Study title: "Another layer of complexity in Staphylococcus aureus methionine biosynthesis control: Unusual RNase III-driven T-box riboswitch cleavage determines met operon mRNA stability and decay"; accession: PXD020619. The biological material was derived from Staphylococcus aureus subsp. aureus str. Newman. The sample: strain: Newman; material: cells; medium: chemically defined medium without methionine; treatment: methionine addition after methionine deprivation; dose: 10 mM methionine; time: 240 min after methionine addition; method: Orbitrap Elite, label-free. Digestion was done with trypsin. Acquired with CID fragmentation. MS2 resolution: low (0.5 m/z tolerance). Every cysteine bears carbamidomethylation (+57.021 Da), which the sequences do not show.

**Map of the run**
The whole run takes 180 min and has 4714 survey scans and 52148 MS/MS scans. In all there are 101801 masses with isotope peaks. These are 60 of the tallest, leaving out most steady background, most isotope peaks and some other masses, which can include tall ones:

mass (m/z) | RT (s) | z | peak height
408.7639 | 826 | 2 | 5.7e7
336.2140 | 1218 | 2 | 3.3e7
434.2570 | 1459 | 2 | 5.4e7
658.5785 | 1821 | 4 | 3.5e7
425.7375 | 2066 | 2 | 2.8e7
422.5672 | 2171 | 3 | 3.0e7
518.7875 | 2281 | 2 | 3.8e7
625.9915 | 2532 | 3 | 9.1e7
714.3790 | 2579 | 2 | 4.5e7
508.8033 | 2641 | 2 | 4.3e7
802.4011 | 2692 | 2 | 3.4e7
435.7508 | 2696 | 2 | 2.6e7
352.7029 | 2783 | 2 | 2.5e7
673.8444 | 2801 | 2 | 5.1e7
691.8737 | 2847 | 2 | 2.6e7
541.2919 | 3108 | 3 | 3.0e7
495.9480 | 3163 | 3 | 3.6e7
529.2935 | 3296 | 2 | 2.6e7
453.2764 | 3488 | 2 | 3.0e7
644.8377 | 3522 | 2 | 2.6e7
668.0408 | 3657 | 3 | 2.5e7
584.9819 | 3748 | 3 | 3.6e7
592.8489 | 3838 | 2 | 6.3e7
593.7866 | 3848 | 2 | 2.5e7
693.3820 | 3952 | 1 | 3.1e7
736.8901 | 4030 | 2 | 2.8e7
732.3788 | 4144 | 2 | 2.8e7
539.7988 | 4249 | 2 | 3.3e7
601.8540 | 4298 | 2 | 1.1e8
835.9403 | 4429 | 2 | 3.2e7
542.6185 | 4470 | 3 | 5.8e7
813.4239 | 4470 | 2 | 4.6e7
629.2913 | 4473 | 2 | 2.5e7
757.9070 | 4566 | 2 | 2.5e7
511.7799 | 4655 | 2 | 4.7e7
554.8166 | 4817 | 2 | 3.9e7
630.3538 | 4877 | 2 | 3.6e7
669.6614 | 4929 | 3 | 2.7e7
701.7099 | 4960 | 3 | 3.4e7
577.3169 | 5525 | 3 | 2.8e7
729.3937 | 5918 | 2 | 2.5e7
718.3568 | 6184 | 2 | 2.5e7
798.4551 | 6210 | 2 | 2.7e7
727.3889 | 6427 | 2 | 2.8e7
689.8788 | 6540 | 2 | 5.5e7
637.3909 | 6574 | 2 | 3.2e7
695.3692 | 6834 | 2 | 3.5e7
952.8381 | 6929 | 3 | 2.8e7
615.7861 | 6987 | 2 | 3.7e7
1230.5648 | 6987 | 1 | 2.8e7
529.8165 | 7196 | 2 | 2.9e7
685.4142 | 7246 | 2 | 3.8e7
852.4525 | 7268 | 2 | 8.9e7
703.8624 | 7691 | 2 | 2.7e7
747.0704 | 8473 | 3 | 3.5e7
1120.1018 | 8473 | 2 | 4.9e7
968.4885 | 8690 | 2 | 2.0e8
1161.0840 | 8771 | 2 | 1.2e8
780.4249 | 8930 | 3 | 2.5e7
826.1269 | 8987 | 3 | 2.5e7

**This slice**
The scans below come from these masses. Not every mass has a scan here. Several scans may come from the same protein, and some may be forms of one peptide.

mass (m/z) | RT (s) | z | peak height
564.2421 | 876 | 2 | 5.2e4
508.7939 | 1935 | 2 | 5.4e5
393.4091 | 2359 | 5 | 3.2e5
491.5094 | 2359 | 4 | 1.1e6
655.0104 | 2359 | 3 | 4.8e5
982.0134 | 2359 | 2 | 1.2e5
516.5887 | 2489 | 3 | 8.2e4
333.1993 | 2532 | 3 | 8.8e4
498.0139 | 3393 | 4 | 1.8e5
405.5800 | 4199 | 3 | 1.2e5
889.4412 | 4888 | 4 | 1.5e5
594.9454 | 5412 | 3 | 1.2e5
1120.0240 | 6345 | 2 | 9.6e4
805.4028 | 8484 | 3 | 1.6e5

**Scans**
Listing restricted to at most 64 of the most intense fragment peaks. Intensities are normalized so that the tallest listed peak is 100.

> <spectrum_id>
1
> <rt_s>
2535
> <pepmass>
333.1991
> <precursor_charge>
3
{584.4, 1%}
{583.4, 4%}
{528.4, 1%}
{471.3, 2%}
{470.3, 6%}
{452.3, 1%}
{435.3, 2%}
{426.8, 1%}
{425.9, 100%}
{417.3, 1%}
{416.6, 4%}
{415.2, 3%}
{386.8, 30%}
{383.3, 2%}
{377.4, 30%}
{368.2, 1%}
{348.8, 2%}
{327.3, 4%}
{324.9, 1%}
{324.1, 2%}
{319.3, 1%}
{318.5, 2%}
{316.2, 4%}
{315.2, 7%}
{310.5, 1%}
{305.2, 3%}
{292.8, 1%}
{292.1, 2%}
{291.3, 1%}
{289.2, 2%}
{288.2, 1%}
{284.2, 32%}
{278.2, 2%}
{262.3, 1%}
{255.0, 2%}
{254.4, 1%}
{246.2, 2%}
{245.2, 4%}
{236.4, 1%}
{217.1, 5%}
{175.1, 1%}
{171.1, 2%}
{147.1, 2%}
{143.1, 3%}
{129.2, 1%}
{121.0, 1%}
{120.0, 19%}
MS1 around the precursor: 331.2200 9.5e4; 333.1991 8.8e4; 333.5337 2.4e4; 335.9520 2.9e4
What each peak is: y(3) +HVK at 383.3; y(4) +S at 470.3; y(5) +I at 583.4; y(5)^2+ at 292.1; y(7)^2+ +GL at 377.4; y(8)^2+ +P at 425.9; b(2) +FP at 245.2; b(4) +GL at 415.2; a(2) at 217.1; y(8)^3+ or b(3)-18 at 284.2; imm. F at 120.0; y(4) M+1 at 471.3; y(5) M+1 at 584.4
ID: FPGLISHVK
Probability correct: 99%
Runners-up: -

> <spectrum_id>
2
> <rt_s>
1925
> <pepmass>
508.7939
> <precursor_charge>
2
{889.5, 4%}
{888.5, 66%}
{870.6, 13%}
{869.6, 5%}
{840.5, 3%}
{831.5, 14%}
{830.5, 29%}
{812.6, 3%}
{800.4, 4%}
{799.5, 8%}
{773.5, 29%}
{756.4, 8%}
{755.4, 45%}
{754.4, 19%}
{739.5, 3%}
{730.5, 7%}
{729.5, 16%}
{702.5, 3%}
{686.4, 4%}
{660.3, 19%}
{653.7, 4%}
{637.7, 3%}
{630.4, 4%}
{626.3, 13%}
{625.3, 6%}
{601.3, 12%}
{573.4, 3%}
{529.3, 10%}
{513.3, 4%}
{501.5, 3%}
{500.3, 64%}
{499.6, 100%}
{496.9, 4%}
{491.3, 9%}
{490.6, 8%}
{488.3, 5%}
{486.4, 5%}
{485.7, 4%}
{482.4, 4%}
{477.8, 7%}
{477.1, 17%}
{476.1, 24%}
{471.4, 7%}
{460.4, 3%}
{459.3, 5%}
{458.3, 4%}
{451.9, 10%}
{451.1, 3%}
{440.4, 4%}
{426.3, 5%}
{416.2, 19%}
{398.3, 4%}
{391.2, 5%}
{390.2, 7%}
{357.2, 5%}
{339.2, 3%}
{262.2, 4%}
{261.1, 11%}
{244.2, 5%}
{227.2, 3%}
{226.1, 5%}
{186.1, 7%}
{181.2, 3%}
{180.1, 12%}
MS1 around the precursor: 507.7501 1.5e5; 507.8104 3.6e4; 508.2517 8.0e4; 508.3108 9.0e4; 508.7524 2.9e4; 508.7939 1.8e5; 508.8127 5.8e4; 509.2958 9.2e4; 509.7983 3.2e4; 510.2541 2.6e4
What each peak is: y(4) at 416.2; y(5) +L at 529.3; y(6) +M at 660.3; y(7) +I at 773.5; y(8) +D at 888.5; b(2) +KD at 244.2; b(3) +I at 357.2; b(4) +M at 488.3; b(5) +L at 601.3; b(7) +PT at 799.5; b(8) +A at 870.6; b(2)-18 at 226.1; b(3)-18 at 339.2; a(5) at 573.4; p-18^2+ at 499.6; b(7) M+1 at 800.4; y(8) M+1 at 889.5
ID: KDIMLPTAK
Probability correct: 99%
Runners-up: -

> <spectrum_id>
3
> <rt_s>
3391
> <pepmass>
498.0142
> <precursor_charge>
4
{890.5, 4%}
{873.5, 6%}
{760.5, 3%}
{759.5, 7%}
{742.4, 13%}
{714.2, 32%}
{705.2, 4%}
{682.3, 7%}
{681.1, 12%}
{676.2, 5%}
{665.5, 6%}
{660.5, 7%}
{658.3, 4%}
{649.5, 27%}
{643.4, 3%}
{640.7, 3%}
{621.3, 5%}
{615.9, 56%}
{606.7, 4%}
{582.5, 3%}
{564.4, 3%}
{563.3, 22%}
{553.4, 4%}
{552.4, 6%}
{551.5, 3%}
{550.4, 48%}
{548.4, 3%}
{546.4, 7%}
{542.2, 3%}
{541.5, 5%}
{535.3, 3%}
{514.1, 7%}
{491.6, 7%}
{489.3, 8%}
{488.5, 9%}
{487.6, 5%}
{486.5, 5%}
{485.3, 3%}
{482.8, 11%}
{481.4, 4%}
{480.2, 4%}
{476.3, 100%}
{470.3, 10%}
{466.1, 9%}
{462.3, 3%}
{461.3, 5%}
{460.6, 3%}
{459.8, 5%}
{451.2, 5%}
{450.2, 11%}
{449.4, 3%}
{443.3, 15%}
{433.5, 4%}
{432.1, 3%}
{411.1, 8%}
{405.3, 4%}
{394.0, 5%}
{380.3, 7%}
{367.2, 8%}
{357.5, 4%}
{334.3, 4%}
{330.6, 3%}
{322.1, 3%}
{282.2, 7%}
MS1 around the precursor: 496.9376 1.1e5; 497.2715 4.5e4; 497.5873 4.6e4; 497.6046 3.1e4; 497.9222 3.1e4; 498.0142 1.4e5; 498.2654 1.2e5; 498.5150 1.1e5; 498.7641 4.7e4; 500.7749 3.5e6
What each peak is: y(4) at 461.3; y(5) +S at 548.4; y(10)^2+ at 550.4; y(11)^2+ +M at 615.9; y(11)^3+ at 411.1; y(13)^2+ +PV at 714.2; y(13)^3+ at 476.3; b(4) at 450.2; b(5) +L at 563.3; b(6) +P at 660.5; b(7) +V at 759.5; b(8) +M at 890.5; b(7)-17 at 742.4; y(8)^2+ or y(4)-18 at 443.3; b(5) M+1 at 564.4; b(7) M+1 at 760.5
ID: (+26)-QGTHLPVMVDVTHSTGRK
Probability correct: 80%
Runners-up: -

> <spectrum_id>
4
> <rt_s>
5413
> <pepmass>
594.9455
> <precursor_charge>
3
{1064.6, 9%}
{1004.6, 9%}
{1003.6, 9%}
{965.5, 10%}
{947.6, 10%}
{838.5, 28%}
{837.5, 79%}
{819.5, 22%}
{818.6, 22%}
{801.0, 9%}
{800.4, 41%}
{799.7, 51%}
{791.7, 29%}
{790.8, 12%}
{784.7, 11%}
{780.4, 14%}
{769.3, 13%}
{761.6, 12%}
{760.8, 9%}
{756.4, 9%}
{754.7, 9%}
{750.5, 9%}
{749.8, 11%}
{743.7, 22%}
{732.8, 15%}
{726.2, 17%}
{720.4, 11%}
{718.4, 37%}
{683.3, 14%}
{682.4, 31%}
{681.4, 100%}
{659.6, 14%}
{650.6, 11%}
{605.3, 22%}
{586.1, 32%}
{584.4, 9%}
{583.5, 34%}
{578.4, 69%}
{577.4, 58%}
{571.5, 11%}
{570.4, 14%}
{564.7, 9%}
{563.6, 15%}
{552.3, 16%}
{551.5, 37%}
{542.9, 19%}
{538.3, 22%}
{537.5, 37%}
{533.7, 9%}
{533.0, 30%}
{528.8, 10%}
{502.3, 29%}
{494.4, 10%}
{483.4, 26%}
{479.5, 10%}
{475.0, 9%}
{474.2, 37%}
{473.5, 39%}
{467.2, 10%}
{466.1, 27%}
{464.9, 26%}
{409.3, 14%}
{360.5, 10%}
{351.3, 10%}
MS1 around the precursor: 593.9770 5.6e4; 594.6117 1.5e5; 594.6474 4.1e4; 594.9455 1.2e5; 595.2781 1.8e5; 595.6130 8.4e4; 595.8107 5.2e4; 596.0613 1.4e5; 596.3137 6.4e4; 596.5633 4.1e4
What each peak is: no ion series assigned
ID: no confident match

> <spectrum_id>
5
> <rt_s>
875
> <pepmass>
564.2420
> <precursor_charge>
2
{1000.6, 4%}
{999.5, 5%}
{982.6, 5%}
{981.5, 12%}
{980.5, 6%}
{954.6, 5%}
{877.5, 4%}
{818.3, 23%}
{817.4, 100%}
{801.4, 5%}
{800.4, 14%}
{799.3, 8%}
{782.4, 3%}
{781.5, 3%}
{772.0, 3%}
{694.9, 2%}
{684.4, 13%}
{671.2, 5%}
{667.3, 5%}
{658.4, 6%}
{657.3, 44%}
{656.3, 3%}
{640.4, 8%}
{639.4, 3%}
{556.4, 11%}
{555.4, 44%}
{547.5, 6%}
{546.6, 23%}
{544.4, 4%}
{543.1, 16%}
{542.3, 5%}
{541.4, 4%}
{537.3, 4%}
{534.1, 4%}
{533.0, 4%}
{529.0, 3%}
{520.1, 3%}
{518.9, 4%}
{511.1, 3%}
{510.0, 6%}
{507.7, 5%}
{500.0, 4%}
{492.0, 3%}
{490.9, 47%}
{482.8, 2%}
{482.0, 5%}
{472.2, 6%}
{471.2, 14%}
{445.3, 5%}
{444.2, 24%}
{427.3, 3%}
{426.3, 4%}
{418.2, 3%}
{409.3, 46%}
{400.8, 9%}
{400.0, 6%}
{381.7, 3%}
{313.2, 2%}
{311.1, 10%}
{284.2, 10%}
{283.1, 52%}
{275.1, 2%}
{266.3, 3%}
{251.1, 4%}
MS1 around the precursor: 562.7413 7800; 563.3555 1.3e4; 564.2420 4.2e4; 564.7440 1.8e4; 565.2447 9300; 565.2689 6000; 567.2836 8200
What each peak is: y(3) +CHK at 444.2; y(4) +V at 543.1; y(5) +N at 657.3; y(6) +C at 817.4; y(6)^2+ at 409.3; y(7) +Y at 980.5; y(7)^2+ at 490.9; b(2) +FY at 311.1; b(3) +C at 471.2; b(5) +NV at 684.4; b(7) +CH at 981.5; y(2)-18 at 266.3; y(3)-18 at 426.3; y(6)-18 at 799.3; y(6)-17 at 800.4; b(5)-17 at 667.3; a(2) at 283.1; p-18^2+ at 555.4; y(3) M+1 at 445.3; b(3) M+1 at 472.2; y(5) M+1 at 658.4; y(6)-17 M+1 at 801.4; y(6) M+1 at 818.3; b(7) M+1 at 982.6
ID: FYCNVCHK
Probability correct: 99%
Runners-up: -

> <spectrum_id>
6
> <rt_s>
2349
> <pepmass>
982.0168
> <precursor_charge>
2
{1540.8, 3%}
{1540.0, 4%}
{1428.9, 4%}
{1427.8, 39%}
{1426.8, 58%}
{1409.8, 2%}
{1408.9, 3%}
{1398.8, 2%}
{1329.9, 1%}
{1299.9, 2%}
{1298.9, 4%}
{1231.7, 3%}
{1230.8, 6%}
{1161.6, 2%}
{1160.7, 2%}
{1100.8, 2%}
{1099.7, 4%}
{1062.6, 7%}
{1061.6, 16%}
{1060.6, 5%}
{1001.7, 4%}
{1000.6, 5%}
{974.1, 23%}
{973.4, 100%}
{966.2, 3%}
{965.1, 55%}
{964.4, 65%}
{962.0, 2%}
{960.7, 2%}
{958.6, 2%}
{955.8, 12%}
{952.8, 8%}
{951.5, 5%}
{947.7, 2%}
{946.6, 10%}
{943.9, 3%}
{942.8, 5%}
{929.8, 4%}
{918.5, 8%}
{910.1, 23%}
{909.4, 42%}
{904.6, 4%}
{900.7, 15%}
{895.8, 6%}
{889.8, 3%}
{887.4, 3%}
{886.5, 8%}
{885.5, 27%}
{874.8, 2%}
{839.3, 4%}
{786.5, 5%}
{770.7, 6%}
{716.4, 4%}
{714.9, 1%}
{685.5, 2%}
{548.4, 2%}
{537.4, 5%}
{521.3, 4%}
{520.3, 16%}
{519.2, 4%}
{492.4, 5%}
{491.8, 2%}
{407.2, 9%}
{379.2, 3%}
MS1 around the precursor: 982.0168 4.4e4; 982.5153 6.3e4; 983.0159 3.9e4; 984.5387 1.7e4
What each peak is: y(5) at 548.4; y(6) +H at 685.5; y(7) +T at 786.5; y(8) +V at 885.5; y(9) +D at 1000.6; y(10) +V at 1099.7; y(11) +M at 1230.8; y(13) +PV at 1426.8; y(14) +L at 1540.0; y(14)^2+ at 770.7; y(15)^2+ +H at 839.3; y(16)^2+ +T at 889.8; y(17)^2+ +G at 918.5; b(5) at 537.4; y(13)-18 at 1408.9; b(4)-17 at 407.2; b(5)-18 at 519.2; b(5)-17 at 520.3; b(7)-17 at 716.4; b(9)-17 at 946.6; b(10)-18 at 1060.6; b(10)-17 at 1061.6; b(11)-17 at 1160.7; b(17)^2+ or y(17)-18^2+ at 909.4; p-18^2+ at 973.4; b(5)-17 M+1 at 521.3; y(8) M+1 at 886.5; b(9)-17 M+1 at 947.7; y(9) M+1 at 1001.7; b(10)-17 M+1 at 1062.6; y(10) M+1 at 1100.8; b(11)-17 M+1 at 1161.6; y(11) M+1 at 1231.7; y(13) M+1 at 1427.8; y(14) M+1 at 1540.8
ID: QGTHLPVMVDVTHSTGRK
Probability correct: 99%
Runners-up: -

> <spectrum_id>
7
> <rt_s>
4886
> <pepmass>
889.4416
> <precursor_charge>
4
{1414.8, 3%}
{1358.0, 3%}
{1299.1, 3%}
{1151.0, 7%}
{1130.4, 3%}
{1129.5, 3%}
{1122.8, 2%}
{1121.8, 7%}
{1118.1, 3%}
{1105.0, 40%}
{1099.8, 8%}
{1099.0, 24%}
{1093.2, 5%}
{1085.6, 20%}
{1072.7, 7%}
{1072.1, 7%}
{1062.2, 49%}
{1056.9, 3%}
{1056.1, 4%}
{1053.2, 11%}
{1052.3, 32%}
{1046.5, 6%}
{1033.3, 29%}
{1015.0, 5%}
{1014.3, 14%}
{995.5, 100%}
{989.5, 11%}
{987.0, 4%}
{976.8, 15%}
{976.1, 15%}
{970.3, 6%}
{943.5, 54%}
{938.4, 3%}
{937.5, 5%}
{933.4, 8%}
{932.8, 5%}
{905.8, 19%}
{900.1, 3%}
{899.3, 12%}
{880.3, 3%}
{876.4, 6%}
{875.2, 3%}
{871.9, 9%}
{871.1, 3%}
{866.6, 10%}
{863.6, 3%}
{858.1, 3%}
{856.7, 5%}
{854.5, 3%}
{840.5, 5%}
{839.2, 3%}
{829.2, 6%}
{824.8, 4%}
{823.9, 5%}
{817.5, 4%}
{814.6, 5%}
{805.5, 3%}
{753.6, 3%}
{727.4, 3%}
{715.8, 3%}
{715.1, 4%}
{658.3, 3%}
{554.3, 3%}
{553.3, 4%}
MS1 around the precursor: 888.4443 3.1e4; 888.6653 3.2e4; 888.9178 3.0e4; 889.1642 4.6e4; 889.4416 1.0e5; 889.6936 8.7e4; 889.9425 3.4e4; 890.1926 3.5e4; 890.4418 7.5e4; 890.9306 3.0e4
What each peak is: y(18)^2+ at 987.0; y(20)^2+ +GL at 1072.1; y(21)^2+ +D at 1129.5; y(24)^3+ +QNI at 871.9; y(25)^3+ +T at 905.8; y(26)^3+ +I at 943.5; y(27)^3+ +V at 976.1; y(28)^3+ +G at 995.5; y(29)^3+ +L at 1033.3; y(30)^3+ +S at 1062.2; y(31)^3+ +Q at 1105.0; b(7) at 727.4; b(8) +I at 840.5; b(5)-18 at 553.3
ID: NQQSLGVITQNIDGLHSDAGSQHVDELHGTLNR selected as M+1
Probability correct: 80%
Runners-up: NQQSLGVITQN(deam)IDGLHSDAGSQHVDELHGTLNR, probability 5%
A deamidated peptide is hard to tell from a heavier isotope of the unmodified one.

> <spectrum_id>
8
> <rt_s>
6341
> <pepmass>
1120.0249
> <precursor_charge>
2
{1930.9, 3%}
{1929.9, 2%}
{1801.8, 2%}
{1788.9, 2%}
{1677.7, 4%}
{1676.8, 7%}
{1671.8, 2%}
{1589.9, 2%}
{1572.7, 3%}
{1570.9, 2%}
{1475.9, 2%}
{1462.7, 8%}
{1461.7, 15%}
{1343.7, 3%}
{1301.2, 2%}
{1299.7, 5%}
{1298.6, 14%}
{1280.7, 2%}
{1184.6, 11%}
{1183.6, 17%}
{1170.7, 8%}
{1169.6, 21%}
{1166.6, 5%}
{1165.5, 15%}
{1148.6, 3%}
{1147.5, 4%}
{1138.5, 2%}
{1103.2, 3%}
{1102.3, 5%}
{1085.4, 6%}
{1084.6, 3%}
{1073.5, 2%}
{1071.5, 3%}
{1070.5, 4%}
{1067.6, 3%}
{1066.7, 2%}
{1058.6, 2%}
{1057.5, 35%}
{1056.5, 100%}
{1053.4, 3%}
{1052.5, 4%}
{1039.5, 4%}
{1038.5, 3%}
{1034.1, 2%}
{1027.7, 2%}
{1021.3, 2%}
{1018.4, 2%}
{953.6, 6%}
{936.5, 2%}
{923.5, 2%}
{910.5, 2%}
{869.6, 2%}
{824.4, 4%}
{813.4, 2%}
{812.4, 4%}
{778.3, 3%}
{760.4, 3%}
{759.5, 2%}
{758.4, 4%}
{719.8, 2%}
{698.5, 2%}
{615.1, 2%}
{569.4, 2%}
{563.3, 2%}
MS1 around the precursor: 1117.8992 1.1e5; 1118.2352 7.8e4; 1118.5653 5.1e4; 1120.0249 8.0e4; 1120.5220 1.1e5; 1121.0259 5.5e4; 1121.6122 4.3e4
What each peak is: y(4) at 569.4; y(6) +NE at 812.4; y(8) +PF at 1056.5; y(9) +L at 1169.6; y(10) +E at 1298.6; y(11) +Y at 1461.7; y(13) +SQ at 1676.8; y(15)^2+ +TQ at 953.6; b(5) at 563.3; b(7) +SQ at 778.3; b(9) +YE at 1070.5; b(10) +L at 1183.6; b(15) at 1801.8; b(16) +Q at 1929.9; y(8)-18 at 1038.5; y(8)-17 at 1039.5; y(12)-17 at 1572.7; b(7)-18 at 760.4; b(8)-18 at 923.5; b(9)-18 at 1052.5; b(10)-18 at 1165.5; y(6) M+1 at 813.4; y(8) M+1 at 1057.5; b(9) M+1 at 1071.5; y(9) M+1 at 1170.7; b(10) M+1 at 1184.6; y(10) M+1 at 1299.7; y(11) M+1 at 1462.7; y(13) M+1 at 1677.7; b(16) M+1 at 1930.9
ID: VSFTQSQYELPFNEMQYK
Probability correct: 99%
Runners-up: -

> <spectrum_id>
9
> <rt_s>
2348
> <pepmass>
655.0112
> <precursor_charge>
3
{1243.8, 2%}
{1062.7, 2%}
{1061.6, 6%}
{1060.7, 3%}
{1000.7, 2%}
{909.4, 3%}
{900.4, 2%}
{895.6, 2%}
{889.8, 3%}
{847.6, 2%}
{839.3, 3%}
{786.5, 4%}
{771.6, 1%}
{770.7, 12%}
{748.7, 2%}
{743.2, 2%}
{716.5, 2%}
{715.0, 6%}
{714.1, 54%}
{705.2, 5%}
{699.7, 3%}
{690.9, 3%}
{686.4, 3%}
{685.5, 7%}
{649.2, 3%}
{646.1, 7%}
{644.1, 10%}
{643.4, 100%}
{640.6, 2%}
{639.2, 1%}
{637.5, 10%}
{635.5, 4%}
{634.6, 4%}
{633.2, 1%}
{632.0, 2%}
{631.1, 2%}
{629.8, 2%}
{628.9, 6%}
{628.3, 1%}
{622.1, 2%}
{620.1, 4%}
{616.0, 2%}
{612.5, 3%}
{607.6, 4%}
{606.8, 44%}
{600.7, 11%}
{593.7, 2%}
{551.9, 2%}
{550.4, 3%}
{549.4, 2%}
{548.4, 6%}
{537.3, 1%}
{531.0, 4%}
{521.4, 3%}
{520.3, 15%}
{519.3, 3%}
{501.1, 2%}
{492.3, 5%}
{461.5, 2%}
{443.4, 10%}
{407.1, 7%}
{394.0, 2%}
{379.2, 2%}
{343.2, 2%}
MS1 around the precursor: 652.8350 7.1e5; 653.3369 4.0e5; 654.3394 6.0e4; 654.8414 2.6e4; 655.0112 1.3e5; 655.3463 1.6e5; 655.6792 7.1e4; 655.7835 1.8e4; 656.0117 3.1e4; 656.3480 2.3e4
The same neutral mass as scan 6, at another charge and at about the same time. Recurring here: that scan's y(5), y(6), y(7), y(9), y(14)^2+, y(15)^2+ and y(16)^2+.
What each peak is: y(5) at 548.4; y(6) +H at 685.5; y(7) +T at 786.5; y(9) +DV at 1000.7; y(9)^2+ at 501.1; y(10)^2+ +V at 550.4; y(13)^2+ +PVM at 714.1; y(14)^2+ +L at 770.7; y(15)^2+ +H at 839.3; y(16)^2+ +T at 889.8; b(6) at 634.6; b(5)-18 at 519.3; b(5)-17 at 520.3; b(8)-17 at 847.6; y(8)^2+ or y(4)-18 at 443.4; b(17)-18^3+ or b(17)-17^3+ at 600.7; b(5)-17 M+1 at 521.4; y(5) M+1 at 549.4; y(6) M+1 at 686.4
ID: QGTHLPVMVDVTHSTGRK
Probability correct: 99%
Runners-up: -

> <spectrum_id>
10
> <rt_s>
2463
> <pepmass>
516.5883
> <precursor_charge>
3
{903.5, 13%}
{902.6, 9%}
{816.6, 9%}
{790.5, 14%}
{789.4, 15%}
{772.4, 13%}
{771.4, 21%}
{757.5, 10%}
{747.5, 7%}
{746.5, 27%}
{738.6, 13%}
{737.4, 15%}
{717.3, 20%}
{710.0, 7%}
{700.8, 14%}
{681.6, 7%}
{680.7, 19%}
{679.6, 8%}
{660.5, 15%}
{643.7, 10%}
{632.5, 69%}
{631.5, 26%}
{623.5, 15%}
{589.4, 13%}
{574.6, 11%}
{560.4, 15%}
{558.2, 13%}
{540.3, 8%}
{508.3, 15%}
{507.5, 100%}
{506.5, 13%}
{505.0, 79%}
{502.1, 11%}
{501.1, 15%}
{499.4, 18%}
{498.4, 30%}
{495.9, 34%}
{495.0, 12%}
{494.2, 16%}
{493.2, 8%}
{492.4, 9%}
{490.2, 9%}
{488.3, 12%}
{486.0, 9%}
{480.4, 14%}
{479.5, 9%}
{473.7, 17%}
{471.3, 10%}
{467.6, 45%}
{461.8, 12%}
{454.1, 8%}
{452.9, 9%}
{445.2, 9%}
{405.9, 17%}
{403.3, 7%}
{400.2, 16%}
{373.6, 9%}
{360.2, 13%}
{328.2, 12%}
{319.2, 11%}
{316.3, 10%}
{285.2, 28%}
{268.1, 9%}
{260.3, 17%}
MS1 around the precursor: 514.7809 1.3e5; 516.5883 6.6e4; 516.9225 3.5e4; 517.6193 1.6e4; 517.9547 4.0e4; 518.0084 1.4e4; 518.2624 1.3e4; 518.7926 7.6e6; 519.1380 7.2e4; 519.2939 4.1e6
What each peak is: y(4) at 445.2; y(5) +D at 560.4; y(6) +A at 631.5; y(7) +D at 746.5; y(9)^2+ +PF at 495.9; y(12)^2+ +DGT at 632.5; y(13)^3+ +H at 467.6; b(2) +FH at 285.2; b(3) +D at 400.2; b(5) +GT at 558.2; b(6)^2+ +P at 328.2; b(5)-18 at 540.3; y(7) M+1 at 747.5
ID: FHDGTPFDADAVKK
Probability correct: 99%
Runners-up: -

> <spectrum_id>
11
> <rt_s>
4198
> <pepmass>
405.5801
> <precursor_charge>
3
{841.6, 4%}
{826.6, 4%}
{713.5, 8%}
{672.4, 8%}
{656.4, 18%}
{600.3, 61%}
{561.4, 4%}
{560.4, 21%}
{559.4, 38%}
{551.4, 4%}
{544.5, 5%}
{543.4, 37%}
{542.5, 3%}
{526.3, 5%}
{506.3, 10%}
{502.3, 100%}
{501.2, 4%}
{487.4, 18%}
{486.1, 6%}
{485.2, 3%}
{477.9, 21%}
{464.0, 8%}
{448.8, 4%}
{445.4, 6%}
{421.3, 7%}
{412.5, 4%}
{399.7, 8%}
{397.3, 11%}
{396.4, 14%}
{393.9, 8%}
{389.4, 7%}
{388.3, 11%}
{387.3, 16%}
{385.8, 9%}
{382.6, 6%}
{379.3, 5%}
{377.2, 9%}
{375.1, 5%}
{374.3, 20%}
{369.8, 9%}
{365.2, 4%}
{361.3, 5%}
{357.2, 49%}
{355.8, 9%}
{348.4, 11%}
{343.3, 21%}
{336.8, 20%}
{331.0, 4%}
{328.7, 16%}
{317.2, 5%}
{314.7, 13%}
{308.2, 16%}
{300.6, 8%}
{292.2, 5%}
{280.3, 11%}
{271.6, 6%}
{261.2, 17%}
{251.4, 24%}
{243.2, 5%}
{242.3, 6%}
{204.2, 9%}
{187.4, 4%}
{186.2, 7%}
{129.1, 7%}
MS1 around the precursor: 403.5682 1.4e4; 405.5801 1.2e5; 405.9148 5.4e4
What each peak is: y(2) +NK at 261.2; y(3) +I at 374.3; y(4) +L at 487.4; y(5)^2+ +K at 308.2; b(5) at 600.3; b(5)^2+ at 300.6; b(7) +KL at 841.6; b(7)^2+ at 421.3; b(8)^2+ +I at 477.9; b(9)^3+ +N at 357.2; y(1)-18 at 129.1; b(6)-18^2+ at 355.8; p-18^3+ at 399.7; y(3) M+1 at 375.1
ID: TRDINKLINK
Probability correct: 98%
Runners-up: -

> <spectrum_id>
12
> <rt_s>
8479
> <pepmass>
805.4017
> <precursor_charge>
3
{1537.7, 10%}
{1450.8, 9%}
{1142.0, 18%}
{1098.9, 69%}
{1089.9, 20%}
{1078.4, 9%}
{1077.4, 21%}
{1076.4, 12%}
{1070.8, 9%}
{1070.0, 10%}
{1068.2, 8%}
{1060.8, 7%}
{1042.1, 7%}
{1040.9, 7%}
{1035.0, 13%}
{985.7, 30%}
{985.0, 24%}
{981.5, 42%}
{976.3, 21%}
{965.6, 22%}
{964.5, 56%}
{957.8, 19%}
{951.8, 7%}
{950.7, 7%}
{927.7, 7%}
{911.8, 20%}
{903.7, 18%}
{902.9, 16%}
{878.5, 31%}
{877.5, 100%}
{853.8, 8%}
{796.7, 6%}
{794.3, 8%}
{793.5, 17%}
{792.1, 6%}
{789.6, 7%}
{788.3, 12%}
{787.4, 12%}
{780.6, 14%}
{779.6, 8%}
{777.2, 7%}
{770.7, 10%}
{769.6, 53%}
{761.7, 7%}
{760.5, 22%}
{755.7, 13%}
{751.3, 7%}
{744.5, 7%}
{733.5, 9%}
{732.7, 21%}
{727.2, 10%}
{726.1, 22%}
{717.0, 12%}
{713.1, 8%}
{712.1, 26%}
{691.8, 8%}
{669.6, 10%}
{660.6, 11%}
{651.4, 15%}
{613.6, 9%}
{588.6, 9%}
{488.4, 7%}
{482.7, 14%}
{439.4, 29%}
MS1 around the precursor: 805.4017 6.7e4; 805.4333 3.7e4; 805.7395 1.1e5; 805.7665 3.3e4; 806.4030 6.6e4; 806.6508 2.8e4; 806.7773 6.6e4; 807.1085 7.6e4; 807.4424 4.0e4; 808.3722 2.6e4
What each peak is: y(4) at 488.4; y(5) +Y at 651.4; y(7) +PE at 877.5; y(7)^2+ at 439.4; y(8) +S at 964.5; y(14)^2+ at 789.6; y(16)^2+ +DE at 911.8; y(17)^2+ +F at 985.0; y(19)^2+ +GL at 1070.0; y(20)^2+ +G at 1098.9; b(13)^2+ at 669.6; b(14) +L at 1450.8; b(14)^2+ at 726.1; b(15) +S at 1537.7; b(15)^2+ at 769.6; b(20)^2+ at 1077.4; b(14)-18^2+ at 717.0; b(15)-18^2+ at 760.5; b(20)-18^2+ at 1068.2; y(6) or y(14)-18^2+ at 780.6; y(7) M+1 at 878.5; y(8) M+1 at 965.6
ID: SMGGLFDEISKDGLSPEYLLSR
Probability correct: 99%
Runners-up: -

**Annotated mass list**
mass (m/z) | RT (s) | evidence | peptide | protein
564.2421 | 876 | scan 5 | FYCNVCHK | cobB
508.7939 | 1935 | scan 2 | KDIMLPTAK | DAHP synthetase-chorismate mutase (A0A0H3K927)
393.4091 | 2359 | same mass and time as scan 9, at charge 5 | QGTHLPVMVDVTHSTGRK | DAHP synthetase-chorismate mutase (A0A0H3K927)
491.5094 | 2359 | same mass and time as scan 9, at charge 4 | QGTHLPVMVDVTHSTGRK | DAHP synthetase-chorismate mutase (A0A0H3K927)
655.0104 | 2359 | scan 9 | QGTHLPVMVDVTHSTGRK | DAHP synthetase-chorismate mutase (A0A0H3K927)
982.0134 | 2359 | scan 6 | QGTHLPVMVDVTHSTGRK | DAHP synthetase-chorismate mutase (A0A0H3K927)
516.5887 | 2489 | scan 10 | FHDGTPFDADAVKK | opp1A
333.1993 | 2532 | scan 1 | FPGLISHVK | SAV0553
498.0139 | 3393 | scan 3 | (+26)-QGTHLPVMVDVTHSTGRK (uncertain) | DAHP synthetase-chorismate mutase (A0A0H3K927), if the peptide is right
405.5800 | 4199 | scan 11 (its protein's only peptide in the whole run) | TRDINKLINK | Putative transposase (A0A8G2M8V9) (rests on one peptide)
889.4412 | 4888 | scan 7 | NQQSLGVITQNIDGLHSDAGSQHVDELHGTLNR selected as M+1 (uncertain) | cobB
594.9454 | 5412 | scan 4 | unknown | -
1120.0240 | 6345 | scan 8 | VSFTQSQYELPFNEMQYK | opp1A
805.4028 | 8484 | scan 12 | SMGGLFDEISKDGLSPEYLLSR | cobB

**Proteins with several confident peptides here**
- Scans 2, 6 and 9: 2 peptides of DAHP synthetase-chorismate mutase (NWMN_1630, A0A0H3K927). These scans cover residues 284-309 of its 363 residues. Scan 3 may belong here too.
- Scans 5, 7 and 12: 3 peptides of NAD-dependent protein deacetylase (cobB, A0A0H3KI61). These scans cover residues 37-58 and 96-136 of its 243 residues.
- Scans 8 and 10: 2 peptides of Oligopeptide permease, peptide-binding protein (opp1A, A0A0H3KF03). These scans cover residues 101-114 and 515-532 of its 532 residues.